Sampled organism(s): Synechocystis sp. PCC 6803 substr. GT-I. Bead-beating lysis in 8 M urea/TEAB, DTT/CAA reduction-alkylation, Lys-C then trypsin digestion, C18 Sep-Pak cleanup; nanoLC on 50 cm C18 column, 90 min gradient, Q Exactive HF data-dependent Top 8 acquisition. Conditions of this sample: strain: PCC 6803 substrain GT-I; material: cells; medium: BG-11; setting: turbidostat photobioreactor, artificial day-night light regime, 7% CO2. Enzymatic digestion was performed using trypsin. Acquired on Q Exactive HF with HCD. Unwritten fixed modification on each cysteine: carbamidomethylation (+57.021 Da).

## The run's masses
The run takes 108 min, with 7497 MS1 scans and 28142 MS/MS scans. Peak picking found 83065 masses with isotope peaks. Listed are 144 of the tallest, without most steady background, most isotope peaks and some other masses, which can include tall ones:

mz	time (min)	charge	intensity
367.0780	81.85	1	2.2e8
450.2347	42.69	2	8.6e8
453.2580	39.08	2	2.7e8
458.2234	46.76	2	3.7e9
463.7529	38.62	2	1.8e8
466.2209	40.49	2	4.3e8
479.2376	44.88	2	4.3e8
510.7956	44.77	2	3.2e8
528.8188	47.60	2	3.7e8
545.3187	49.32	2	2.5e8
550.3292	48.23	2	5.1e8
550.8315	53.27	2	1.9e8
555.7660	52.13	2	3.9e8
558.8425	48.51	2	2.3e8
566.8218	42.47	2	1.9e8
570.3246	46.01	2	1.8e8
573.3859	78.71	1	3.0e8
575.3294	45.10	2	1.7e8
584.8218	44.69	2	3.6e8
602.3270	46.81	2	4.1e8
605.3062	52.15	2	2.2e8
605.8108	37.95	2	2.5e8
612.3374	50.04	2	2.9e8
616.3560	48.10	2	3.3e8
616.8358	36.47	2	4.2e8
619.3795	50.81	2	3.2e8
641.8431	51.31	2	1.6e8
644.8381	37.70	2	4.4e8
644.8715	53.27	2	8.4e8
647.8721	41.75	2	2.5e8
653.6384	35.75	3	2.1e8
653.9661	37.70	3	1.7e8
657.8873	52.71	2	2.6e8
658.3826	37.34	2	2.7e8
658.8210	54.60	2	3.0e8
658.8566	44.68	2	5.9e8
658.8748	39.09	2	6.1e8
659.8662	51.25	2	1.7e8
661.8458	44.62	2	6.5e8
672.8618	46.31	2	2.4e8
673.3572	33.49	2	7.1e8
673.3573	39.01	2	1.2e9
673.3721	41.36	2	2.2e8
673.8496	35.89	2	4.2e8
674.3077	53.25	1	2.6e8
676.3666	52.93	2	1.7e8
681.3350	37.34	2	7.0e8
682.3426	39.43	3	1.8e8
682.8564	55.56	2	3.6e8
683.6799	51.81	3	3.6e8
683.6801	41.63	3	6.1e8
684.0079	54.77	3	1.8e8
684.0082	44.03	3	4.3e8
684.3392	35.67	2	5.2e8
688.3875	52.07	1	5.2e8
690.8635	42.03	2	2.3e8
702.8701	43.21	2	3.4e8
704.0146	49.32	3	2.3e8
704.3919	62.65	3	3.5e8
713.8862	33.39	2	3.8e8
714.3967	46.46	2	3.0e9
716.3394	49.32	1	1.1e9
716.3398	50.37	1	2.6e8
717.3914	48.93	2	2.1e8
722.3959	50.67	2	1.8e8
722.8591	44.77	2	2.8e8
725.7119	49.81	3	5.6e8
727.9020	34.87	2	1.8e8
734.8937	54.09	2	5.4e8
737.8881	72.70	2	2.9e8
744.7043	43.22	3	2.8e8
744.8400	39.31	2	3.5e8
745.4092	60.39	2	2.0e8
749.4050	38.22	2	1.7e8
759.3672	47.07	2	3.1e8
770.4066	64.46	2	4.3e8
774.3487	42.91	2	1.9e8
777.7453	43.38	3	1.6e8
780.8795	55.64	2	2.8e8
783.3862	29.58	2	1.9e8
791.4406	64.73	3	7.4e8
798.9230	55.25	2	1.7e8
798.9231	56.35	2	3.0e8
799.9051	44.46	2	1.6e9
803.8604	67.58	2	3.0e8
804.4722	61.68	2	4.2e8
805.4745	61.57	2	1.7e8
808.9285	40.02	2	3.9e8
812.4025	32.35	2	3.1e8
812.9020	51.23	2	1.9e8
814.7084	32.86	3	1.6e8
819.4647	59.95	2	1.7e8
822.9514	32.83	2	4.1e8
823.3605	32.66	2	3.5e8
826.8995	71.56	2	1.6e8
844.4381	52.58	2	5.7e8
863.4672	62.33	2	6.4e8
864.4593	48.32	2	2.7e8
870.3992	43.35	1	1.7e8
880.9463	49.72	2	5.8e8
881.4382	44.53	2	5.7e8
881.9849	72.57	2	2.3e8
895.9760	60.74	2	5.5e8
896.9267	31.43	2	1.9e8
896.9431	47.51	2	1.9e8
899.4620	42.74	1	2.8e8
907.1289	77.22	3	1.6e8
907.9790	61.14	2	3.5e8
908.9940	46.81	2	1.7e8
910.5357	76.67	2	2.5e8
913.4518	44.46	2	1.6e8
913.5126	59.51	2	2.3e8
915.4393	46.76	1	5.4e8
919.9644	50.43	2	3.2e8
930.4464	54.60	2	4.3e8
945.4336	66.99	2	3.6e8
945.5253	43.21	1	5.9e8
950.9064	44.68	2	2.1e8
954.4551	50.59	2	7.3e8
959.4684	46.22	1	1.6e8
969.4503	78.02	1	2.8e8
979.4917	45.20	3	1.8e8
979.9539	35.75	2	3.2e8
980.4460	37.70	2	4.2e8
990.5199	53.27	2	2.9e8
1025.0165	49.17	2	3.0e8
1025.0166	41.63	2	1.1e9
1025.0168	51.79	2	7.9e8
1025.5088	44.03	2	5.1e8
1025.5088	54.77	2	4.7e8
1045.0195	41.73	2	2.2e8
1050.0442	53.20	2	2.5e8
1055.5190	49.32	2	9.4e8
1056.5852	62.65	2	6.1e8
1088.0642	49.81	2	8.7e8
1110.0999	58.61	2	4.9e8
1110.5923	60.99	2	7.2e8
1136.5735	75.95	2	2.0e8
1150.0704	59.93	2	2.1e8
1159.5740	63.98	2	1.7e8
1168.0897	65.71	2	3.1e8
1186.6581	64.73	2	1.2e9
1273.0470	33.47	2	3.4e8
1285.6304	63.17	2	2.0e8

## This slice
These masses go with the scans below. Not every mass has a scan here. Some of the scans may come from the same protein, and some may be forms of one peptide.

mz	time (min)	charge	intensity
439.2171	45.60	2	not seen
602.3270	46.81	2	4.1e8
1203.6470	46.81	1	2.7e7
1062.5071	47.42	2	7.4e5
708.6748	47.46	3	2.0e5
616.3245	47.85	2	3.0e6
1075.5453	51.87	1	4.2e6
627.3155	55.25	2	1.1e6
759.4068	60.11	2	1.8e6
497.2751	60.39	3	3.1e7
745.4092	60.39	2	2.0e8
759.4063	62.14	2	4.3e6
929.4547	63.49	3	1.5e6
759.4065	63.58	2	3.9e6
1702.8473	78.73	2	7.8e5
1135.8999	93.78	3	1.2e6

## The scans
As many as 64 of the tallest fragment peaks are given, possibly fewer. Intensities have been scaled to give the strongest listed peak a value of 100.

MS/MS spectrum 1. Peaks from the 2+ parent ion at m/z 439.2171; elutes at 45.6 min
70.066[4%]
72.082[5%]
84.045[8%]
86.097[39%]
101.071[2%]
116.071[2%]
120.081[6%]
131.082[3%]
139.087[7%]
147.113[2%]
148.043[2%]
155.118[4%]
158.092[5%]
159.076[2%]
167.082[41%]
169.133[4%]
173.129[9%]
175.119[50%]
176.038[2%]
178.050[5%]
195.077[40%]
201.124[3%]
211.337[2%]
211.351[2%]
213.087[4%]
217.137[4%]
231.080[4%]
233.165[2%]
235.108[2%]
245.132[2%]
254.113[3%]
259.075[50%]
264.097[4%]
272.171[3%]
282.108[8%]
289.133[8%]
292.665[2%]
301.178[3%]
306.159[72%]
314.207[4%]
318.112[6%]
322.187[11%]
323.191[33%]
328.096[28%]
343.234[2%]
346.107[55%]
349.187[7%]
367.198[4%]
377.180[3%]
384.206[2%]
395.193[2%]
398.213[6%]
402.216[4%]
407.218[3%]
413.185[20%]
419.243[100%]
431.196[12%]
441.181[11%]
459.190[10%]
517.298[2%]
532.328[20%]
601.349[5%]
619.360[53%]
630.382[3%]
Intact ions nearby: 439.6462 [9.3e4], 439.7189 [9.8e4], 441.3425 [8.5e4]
Fragment matches:
84.045 → a1
86.097 → imm. L/I
101.071 → imm. Q
158.092 → y1-NH3
173.129 → int SL-CO
175.119 → y1
195.077 → b2-CH4SO
201.124 → int SL
217.137 → int LM-CO
231.080 → a2
245.132 → int LM
259.075 → b2
282.108 → b3-CH4SO
289.133 → y2-NH3
301.178 → y5-H2O++
306.159 → y2
314.207 → int SLL
318.112 → a3
328.096 → b3-H2O
346.107 → b3
395.193 → b4-CH4SO
402.216 → y3-NH3
407.218 → precursor-CH4SO++
419.243 → y3
431.196 → a4
441.181 → b4-H2O
459.190 → b4
532.328 → y4
601.349 → y5-H2O
619.360 → y5
Best match: (-17.03)-QM(+15.99)SLLMR, confident, 99%
From: ATP synthase subunit alpha (atpA, P27179)

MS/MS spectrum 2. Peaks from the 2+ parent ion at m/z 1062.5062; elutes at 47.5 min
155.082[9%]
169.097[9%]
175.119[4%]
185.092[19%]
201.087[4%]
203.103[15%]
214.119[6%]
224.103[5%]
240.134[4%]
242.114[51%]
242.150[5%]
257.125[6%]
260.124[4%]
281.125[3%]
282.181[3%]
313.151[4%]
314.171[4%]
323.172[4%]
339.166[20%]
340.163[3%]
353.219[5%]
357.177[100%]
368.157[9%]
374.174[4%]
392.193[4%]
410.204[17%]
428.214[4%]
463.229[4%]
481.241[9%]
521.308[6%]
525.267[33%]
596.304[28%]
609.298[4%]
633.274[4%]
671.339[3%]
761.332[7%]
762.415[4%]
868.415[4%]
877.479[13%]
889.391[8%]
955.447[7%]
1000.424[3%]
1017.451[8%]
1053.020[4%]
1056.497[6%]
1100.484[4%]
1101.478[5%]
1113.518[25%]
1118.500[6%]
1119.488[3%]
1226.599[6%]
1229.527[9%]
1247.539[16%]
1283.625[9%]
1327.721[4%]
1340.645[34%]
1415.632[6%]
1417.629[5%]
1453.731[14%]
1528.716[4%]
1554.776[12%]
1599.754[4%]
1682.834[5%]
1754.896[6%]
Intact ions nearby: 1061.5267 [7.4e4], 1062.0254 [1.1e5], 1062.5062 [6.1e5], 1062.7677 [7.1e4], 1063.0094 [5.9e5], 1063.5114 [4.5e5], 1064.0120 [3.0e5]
Fragment matches:
155.082 → int PG
169.097 → int PA
185.092 → y2-H2O
203.103 → y2
240.134 → int APA
242.114 → y3-H2O
257.125 → int QQ
260.124 → y3
282.181 → int PAI
313.151 → int APGS
323.172 → int PAPG
339.166 → y4-H2O
353.219 → int PAIA
357.177 → y4
374.174 → b3
410.204 → y5-H2O
428.214 → y5
521.308 → int PAIAPA
525.267 → y6
596.304 → y7
633.274 → b5
761.332 → b6
762.415 → y9-H2O
877.479 → y10
889.391 → b7
1000.424 → b8-NH3
1017.451 → b8
1100.484 → b9-H2O
1101.478 → b9-NH3
1118.500 → b9
1229.527 → b10-H2O
1247.539 → b10
1415.632 → b12
1528.716 → b13
1599.754 → b14
Best match: LMEMQQQQTEPAIAPAPGSP, confident, 99%
From: Sll0761 protein (sll0761, Q55617)

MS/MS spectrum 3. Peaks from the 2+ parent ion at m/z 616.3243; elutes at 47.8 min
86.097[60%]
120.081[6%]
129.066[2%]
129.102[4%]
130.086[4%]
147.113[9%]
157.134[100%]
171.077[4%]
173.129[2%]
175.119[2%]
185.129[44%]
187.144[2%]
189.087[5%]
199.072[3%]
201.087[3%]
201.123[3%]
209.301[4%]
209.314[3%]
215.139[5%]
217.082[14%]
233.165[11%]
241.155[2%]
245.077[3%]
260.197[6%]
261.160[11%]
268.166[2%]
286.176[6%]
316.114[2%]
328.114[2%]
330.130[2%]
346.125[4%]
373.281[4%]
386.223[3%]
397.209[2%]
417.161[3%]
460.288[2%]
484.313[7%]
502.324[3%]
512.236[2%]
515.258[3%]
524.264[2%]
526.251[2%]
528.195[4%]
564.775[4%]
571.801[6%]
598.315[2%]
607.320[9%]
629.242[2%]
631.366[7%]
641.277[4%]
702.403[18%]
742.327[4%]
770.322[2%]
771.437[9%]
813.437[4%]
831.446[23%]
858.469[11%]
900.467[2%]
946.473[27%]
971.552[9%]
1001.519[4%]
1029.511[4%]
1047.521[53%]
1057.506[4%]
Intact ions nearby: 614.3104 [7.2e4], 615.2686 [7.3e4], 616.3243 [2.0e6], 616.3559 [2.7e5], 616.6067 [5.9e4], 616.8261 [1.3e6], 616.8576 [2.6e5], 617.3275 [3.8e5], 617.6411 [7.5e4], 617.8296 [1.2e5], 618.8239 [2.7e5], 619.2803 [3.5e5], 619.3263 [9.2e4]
Fragment matches:
86.097 → imm. L/I
129.102 → y1-H2O
130.086 → y1-NH3
147.113 → y1
157.134 → a2
185.129 → b2
187.144 → int LT-CO
189.087 → int TD-CO
199.072 → int TD-H2O
201.087 → int EA
215.139 → int LT
217.082 → int TD
245.077 → int DE
260.197 → y2
268.166 → b3-H2O
286.176 → b3
316.114 → int DEA
328.114 → int TDE-H2O
330.130 → int EAE
346.125 → int TDE
373.281 → y3
417.161 → int TDEA
484.313 → y4-H2O
502.324 → y4
512.236 → b5-H2O
515.258 → y9-H2O++
524.264 → y9++
571.801 → y10-H2O++
607.320 → precursor-H2O++
631.366 → y5
702.403 → y6
813.437 → y7-H2O
831.446 → y7
946.473 → y8
1029.511 → y9-H2O
1047.521 → y9
Best match: ALTDEAET(+27.99)LLK, fairly confident, 90%
From: ATP synthase subunit alpha (atpA, P27179)

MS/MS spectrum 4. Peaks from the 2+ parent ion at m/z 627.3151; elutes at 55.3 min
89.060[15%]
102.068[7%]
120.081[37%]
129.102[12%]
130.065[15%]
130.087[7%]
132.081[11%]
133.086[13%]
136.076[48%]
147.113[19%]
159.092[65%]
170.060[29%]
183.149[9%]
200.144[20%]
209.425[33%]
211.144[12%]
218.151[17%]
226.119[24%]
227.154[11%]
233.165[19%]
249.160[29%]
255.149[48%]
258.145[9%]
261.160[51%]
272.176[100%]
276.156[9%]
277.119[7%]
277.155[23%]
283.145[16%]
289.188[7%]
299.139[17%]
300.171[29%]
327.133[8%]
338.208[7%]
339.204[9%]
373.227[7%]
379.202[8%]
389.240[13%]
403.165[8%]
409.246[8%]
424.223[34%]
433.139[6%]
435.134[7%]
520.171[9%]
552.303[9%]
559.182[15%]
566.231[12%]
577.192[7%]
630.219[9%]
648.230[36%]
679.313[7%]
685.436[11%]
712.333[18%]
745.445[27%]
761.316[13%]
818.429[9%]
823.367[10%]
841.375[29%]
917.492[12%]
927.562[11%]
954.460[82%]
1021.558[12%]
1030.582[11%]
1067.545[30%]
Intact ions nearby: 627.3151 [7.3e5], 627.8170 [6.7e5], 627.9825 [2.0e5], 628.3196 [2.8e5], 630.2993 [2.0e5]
Fragment matches:
129.102 → y1-H2O
130.087 → y1-NH3
136.076 → imm. Y
147.113 → y1
159.092 → imm. W
258.145 → y2-H2O
272.176 → a2
276.156 → y2
300.171 → b2
389.240 → y3
403.165 → int LEC
552.303 → y4
566.231 → int LECY
712.333 → y5
823.367 → y6-H2O
841.375 → y6
954.460 → y7
1067.545 → y8
Best match: WLLECYLEK, confident, 99%
From: Slr1395 protein (slr1395, P73187)

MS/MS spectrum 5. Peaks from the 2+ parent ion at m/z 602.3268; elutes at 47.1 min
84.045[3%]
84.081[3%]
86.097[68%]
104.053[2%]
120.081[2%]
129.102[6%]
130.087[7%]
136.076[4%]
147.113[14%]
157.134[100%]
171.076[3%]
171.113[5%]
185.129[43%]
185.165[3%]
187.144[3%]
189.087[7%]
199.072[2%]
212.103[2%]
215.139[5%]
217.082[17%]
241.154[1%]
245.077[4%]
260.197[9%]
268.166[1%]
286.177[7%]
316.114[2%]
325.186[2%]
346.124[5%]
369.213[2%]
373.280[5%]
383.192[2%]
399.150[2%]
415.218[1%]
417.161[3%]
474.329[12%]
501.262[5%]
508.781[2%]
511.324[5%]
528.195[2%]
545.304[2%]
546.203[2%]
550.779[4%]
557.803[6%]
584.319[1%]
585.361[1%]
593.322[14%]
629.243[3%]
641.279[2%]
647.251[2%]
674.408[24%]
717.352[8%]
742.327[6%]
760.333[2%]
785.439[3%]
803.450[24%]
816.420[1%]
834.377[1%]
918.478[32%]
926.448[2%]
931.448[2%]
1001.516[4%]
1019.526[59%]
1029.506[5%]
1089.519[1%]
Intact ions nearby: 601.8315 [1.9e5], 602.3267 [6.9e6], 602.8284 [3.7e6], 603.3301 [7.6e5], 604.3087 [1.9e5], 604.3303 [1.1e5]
Compared with scan 3, this peptide measures about 27.99 Da lighter. Shared peaks include that scan's b2, b3, y1, y2 and y3. Shifted by that mass: scan 3's y4 to 474.329, y6 to 674.408, y7 to 803.450, y8 to 918.478, y9 to 1019.526.
Fragment matches:
84.045 → imm. E-H2O
84.081 → imm. K-NH3
86.097 → imm. L/I
129.102 → y1-H2O
130.087 → y1-NH3
147.113 → y1
157.134 → a2
185.129 → b2
187.144 → int LT-CO
189.087 → int TD-CO
199.072 → int TD-H2O
215.139 → int LT
217.082 → int TD
245.077 → int DE
260.197 → y2
268.166 → b3-H2O
286.177 → b3
316.114 → int DEA
346.124 → int TDE
373.280 → y3
383.192 → b4-H2O
415.218 → int AETL
417.161 → int TDEA
474.329 → y4
501.262 → y9-H2O++
557.803 → y10-H2O++
585.361 → y5-H2O
593.322 → precursor-H2O++
674.408 → y6
785.439 → y7-H2O
803.450 → y7
918.478 → y8
926.448 → b9-H2O
1001.516 → y9-H2O
1019.526 → y9
Best match: ALTDEAETLLK, confident, 99%
From: ATP synthase subunit alpha (atpA, P27179)

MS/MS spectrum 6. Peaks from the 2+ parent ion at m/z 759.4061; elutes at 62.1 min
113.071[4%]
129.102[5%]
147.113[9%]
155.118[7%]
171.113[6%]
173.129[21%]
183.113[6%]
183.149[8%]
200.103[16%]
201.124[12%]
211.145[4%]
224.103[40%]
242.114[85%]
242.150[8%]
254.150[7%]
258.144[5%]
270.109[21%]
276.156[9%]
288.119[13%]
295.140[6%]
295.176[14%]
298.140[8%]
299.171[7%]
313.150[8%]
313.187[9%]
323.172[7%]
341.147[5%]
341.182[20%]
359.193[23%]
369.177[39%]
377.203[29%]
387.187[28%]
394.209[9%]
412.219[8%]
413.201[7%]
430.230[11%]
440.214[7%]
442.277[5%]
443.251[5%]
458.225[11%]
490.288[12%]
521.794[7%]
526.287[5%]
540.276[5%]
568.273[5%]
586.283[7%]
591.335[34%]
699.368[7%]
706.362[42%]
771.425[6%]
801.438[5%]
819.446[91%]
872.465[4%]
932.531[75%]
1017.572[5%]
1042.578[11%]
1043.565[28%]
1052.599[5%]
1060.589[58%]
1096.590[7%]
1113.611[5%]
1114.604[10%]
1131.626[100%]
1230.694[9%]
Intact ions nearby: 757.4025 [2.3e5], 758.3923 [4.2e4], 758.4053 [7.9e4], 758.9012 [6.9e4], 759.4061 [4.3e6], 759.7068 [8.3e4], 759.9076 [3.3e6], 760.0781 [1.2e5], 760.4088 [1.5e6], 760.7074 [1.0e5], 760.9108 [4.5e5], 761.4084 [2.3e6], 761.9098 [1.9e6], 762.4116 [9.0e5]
Fragment matches:
129.102 → y1-H2O
147.113 → y1
171.113 → int VA
173.129 → int TV-CO
183.113 → int TV-H2O
200.103 → int AQ
201.124 → int TV
242.150 → int QI
258.144 → y2-H2O
270.109 → b3-H2O
276.156 → y2
288.119 → b3
299.171 → int VAQ
313.187 → int AQI
359.193 → y3-H2O
369.177 → b4-H2O
377.203 → y3
387.187 → b4
430.230 → a5
440.214 → b5-H2O
443.251 → int IIDT
458.225 → b5
490.288 → y4
521.794 → y9-H2O++
568.273 → b6-H2O
586.283 → b6
591.335 → y5
699.368 → b7
706.362 → y6
801.438 → y7-H2O
819.446 → y7
932.531 → y8
1042.578 → y9-H2O
1043.565 → y9-NH3
1060.589 → y9
1113.611 → y10-H2O
1114.604 → y10-NH3
1131.626 → y10
1230.694 → y11
Best match: AS(+27.99)TVAQIIDTLTEK, tentative, 50% or AST(+27.99)VAQIIDTLTEK, doubtful, 30% or (+27.99)-ASTVAQIIDTLTEK, doubtful, 5%
The site of the modification is ambiguous.
From: ATP synthase subunit alpha (atpA, P27179)

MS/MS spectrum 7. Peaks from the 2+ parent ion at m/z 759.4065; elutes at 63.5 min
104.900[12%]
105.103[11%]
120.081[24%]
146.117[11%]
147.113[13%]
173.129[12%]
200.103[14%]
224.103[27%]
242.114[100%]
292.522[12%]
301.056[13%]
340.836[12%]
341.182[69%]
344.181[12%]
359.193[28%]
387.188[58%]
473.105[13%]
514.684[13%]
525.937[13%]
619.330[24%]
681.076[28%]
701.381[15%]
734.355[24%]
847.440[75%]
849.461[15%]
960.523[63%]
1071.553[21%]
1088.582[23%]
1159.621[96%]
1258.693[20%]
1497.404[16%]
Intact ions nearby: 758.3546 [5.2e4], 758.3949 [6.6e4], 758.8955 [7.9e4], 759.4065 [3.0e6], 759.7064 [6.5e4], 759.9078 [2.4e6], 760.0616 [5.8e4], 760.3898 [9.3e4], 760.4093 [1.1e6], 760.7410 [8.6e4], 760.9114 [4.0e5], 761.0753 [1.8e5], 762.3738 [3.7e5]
Fragment matches:
147.113 → y1
200.103 → int AQ
242.114 → b3-H2O
341.182 → b4-H2O
344.181 → int TLT(+27.99)
359.193 → b4
387.188 → y3-H2O
619.330 → y5
734.355 → y6
847.440 → y7
960.523 → y8
1071.553 → y9-NH3
1088.582 → y9
1159.621 → y10
1258.693 → y11
Best match: ASTVAQIIDTLT(+27.99)EK, tentative, 50% or ASTVAQIIDT(+27.99)LTEK, tentative, 40%
The site of the modification is ambiguous.
From: ATP synthase subunit alpha (atpA, P27179)

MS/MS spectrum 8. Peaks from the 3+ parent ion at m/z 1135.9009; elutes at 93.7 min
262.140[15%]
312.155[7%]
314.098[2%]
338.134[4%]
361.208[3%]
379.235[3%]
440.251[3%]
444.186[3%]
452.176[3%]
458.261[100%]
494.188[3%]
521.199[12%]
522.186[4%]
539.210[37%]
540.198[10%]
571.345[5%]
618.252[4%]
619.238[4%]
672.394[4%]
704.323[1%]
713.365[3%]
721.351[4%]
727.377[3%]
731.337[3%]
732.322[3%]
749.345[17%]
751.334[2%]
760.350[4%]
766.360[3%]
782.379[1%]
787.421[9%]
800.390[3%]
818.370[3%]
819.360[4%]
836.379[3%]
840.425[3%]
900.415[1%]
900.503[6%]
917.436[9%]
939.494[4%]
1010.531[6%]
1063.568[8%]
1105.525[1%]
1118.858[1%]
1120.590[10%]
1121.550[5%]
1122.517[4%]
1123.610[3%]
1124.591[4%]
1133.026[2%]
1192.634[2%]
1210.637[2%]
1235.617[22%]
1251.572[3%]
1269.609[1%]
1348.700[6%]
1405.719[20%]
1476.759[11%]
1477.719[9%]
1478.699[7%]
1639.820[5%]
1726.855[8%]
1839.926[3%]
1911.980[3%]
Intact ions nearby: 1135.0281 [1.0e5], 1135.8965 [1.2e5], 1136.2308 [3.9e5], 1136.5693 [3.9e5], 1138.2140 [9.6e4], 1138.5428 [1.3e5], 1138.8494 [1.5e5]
Fragment matches:
262.140 → y2
312.155 → int PVD
338.134 → b3-NH3
361.208 → y3
440.251 → y4-H2O
444.186 → int WEQ
452.176 → b4-H2O
458.261 → y4
539.210 → b5-H2O
540.198 → b5-NH3
571.345 → y5
672.394 → y6
749.345 → b7-H2O
787.421 → y7
836.379 → b8-H2O
900.503 → y8
1063.568 → y9
1120.590 → y10
1122.517 → b10-NH3
1235.617 → y11
1348.700 → y12
1405.719 → y13
1476.759 → y14
1639.820 → y15
1726.855 → y16
1839.926 → y17
Best match: QPEN(+0.98)SPLSVWEQVAISYAGLN(+0.98)GYIDTIPVDK, tentative, 60% or QPENSPLSVWEQVAISYAGLN(+0.98)GYIDTIPVDK selected as M+1, doubtful, 20% or Q(+0.98)PENSPLSVWEQVAISYAGLN(+0.98)GYIDTIPVDK, doubtful, 15%
From: ATP synthase subunit alpha (atpA, P27179)

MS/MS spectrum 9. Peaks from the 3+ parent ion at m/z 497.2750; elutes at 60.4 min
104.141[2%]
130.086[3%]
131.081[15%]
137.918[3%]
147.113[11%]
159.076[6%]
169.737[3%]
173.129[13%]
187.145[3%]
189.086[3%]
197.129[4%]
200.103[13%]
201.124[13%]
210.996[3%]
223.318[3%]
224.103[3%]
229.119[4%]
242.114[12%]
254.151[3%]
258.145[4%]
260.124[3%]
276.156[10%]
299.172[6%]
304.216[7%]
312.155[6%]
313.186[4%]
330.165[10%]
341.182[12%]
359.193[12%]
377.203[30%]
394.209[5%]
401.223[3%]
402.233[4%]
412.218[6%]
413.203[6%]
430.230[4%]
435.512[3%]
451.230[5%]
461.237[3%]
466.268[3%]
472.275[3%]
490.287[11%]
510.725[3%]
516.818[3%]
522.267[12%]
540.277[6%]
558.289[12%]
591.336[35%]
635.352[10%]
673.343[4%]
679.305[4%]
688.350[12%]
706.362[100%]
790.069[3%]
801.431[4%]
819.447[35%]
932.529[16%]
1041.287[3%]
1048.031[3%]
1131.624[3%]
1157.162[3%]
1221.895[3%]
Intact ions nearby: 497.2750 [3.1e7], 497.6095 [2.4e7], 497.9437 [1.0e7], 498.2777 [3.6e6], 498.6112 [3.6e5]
Fragment matches:
130.086 → y1-NH3
131.081 → a2
147.113 → y1
159.076 → b2
173.129 → int TV-CO
189.086 → int ST
200.103 → int AQ
201.124 → int TV
229.119 → int ID
242.114 → b3-H2O
258.145 → y2-H2O
260.124 → b3
276.156 → y2
299.172 → int VAQ
312.155 → int IDT-H2O
313.186 → int AQI
330.165 → int IDT
341.182 → b4-H2O
359.193 → b4
377.203 → y3
401.223 → y7-H2O++
402.233 → a5
412.218 → b5-H2O
430.230 → b5
472.275 → y4-H2O
490.287 → y4
540.277 → b6-H2O
558.289 → b6
591.336 → y5
688.350 → y6-H2O
706.362 → y6
801.431 → y7-H2O
819.447 → y7
932.529 → y8
1131.624 → y10
Best match: ASTVAQIIDTLTEK, confident, 99%
From: ATP synthase subunit alpha (atpA, P27179)

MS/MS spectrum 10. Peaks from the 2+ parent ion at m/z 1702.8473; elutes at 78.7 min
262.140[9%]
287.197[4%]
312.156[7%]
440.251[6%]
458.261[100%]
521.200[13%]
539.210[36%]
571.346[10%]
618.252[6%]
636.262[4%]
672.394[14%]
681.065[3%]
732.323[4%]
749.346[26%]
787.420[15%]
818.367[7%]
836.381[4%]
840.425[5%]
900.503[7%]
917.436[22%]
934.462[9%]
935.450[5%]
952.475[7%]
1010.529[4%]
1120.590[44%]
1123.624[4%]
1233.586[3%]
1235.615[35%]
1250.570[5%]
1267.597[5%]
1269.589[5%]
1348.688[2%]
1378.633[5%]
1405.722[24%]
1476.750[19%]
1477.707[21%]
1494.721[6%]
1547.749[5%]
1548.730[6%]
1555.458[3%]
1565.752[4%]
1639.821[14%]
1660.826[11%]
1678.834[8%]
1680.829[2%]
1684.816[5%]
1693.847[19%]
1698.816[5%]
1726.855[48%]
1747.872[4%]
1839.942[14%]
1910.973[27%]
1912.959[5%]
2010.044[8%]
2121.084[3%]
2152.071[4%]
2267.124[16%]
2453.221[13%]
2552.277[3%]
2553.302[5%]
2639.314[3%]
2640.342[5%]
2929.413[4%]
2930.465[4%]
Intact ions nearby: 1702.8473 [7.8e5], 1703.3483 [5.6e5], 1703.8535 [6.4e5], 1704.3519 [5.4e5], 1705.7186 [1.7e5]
Fragment matches:
262.140 → y2
312.156 → int PVD
440.251 → y4-H2O
458.261 → y4
539.210 → b5-NH3
571.346 → y5
636.262 → b6-NH3
672.394 → y6
749.346 → b7-NH3
787.420 → y7
836.381 → b8-NH3
900.503 → y8
934.462 → b9-H2O
935.450 → b9-NH3
952.475 → b9
1120.590 → y10
1235.615 → y11
1250.570 → b11-NH3
1267.597 → b11
1348.688 → y12
1378.633 → b12-NH3
1405.722 → y13
1476.750 → y14
1477.707 → b13-NH3
1494.721 → b13
1547.749 → b14-H2O
1548.730 → b14-NH3
1565.752 → b14
1639.821 → y15
1660.826 → b15-H2O
1678.834 → b15
1693.847 → precursor-H2O++
1726.855 → y16
1747.872 → b16-H2O
1839.942 → y17
1910.973 → y18
2010.044 → y19
2121.084 → y20-NH3
2152.071 → b20-H2O
2453.221 → y22
2552.277 → y23
2553.302 → y23 isotope
2639.314 → y24
2929.413 → b27-H2O
Best match: QPENSPLSVWEQVAISYAGLN(+0.98)GYIDTIPVDK, confident, 99%
From: ATP synthase subunit alpha (atpA, P27179)

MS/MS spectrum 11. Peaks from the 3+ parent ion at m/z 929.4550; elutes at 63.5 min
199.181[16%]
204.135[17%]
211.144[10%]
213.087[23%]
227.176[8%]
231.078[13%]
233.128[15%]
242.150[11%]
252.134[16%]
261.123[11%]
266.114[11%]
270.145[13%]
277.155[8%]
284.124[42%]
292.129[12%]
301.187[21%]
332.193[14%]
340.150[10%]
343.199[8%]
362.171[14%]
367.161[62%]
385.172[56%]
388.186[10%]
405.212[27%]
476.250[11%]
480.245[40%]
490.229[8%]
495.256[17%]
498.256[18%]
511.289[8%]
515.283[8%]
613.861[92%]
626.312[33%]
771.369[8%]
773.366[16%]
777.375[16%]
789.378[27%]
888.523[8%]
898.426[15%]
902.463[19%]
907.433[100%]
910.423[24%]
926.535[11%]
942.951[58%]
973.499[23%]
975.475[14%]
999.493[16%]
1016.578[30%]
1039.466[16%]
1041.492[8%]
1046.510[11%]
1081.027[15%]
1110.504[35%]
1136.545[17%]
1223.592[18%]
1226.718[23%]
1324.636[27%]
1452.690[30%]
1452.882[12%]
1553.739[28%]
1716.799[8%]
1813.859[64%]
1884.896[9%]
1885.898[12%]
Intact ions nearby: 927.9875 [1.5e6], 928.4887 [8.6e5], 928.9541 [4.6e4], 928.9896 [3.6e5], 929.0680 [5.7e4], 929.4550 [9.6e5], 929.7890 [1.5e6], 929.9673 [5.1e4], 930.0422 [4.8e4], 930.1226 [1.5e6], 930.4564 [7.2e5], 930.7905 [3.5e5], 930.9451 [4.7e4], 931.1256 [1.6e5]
Fragment matches:
204.135 → y2
213.087 → b2
233.128 → int PY-CO
242.150 → int LQ
252.134 → int PAT-H2O
261.123 → int PY
266.114 → b3-H2O
270.145 → int PAT
277.155 → int YL
284.124 → b3
292.129 → int QY
332.193 → y3
343.199 → int TLQ
362.171 → int PYT
367.161 → b4-H2O
385.172 → b4
405.212 → int LQY
476.250 → int QYLA
480.245 → b5-H2O
490.229 → int PYTGA
495.256 → y4
498.256 → b5
511.289 → int PATLQ
626.312 → b6
771.369 → b7-H2O
773.366 → y6
777.375 → y14++
789.378 → b7
898.426 → y16-H2O++
902.463 → b8
907.433 → y16++
910.423 → y7
942.951 → y17++
973.499 → b9
999.493 → y18++
1039.466 → y8
1081.027 → b20++
1110.504 → y9
1136.545 → y20-NH3++
1223.592 → y10
1324.636 → y11
1452.690 → y13
1553.739 → y14
1716.799 → y15
1813.859 → y16
1884.896 → y17
1885.898 → y17 isotope
Best match: DPATLQYLAPYTGATLAEHFMYQGK, confident, 99%
From: ATP synthase subunit alpha (atpA, P27179)

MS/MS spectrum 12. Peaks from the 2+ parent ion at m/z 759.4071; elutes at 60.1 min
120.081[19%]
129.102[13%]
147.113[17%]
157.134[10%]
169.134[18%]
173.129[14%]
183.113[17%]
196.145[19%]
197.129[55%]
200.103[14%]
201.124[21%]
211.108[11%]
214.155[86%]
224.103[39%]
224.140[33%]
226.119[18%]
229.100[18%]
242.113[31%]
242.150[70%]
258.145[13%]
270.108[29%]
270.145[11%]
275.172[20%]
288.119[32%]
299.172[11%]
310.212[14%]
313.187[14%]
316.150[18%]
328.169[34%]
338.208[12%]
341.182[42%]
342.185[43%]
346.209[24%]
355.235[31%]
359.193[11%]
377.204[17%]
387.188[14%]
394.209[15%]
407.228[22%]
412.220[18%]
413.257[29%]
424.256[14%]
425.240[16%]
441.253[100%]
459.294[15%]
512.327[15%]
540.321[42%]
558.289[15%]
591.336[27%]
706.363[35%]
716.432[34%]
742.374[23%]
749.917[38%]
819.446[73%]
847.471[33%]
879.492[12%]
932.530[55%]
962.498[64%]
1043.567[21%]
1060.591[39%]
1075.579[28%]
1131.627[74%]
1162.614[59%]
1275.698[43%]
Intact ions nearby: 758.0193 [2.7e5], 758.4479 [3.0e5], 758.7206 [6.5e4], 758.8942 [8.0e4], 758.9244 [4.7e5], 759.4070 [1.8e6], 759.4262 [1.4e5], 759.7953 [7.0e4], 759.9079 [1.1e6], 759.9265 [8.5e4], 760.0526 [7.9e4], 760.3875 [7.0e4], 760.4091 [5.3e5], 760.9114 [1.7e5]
Compared with scan 9, this peptide measures about 28.00 Da heavier. The peaks in common include scan 9's y1, y3, y5, y6, y7, y8 and y10. Shifted by that mass: scan 9's b3 to 288.119, b4 to 387.188.
Fragment matches:
129.102 → y1-H2O
147.113 → y1
258.145 → y2-H2O
270.108 → b3-H2O
288.119 → b3
299.172 → int VAQ
313.187 → int AQI
316.150 → int S(+27.99)TV
355.235 → int QII
359.193 → y3-H2O
377.204 → y3
387.188 → b4
591.336 → y5
706.363 → y6
819.446 → y7
932.530 → y8
1043.567 → y9-NH3
1060.591 → y9
1131.627 → y10
Best match: AS(+27.99)TVAQIIDTLTEK, tentative, 50% or AST(+27.99)VAQIIDTLTEK, doubtful, 35% or (+27.99)-ASTVAQIIDTLTEK, doubtful, 5%
The site of the modification is ambiguous.
From: ATP synthase subunit alpha (atpA, P27179)

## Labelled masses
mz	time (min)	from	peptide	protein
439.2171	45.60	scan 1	(-17.03)-QM(+15.99)SLLMR	atpA
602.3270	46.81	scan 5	ALTDEAETLLK	atpA
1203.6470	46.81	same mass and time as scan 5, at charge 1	ALTDEAETLLK	atpA
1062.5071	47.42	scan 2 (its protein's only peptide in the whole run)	LMEMQQQQTEPAIAPAPGSP	Sll0761 protein (Q55617) (rests on one peptide)
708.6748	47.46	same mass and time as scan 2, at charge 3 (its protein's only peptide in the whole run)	LMEMQQQQTEPAIAPAPGSP	Sll0761 protein (Q55617) (rests on one peptide)
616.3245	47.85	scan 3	ALTDEAET(+27.99)LLK	atpA
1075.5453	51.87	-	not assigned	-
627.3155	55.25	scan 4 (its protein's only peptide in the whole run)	WLLECYLEK	Slr1395 protein (P73187) (rests on one peptide)
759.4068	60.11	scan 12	AS(+27.99)TVAQIIDTLTEK (site uncertain)	atpA
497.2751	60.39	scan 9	ASTVAQIIDTLTEK	atpA
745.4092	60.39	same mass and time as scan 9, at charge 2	ASTVAQIIDTLTEK	atpA
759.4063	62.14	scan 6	AS(+27.99)TVAQIIDTLTEK (site uncertain)	atpA
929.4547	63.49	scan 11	DPATLQYLAPYTGATLAEHFMYQGK	atpA
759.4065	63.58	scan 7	ASTVAQIIDTLT(+27.99)EK (site uncertain)	atpA
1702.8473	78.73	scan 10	QPENSPLSVWEQVAISYAGLN(+0.98)GYIDTIPVDK	atpA
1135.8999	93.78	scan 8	QPEN(+0.98)SPLSVWEQVAISYAGLN(+0.98)GYIDTIPVDK (modification uncertain)	atpA

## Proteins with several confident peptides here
- Scans 1, 3, 5, 6, 7, 8, 9, 10, 11 and 12: 5 peptides of ATP synthase subunit alpha (atpA, P27179). These scans cover residues 203-216, 231-255, 273-279, 423-453 and 481-491 of its 503 residues.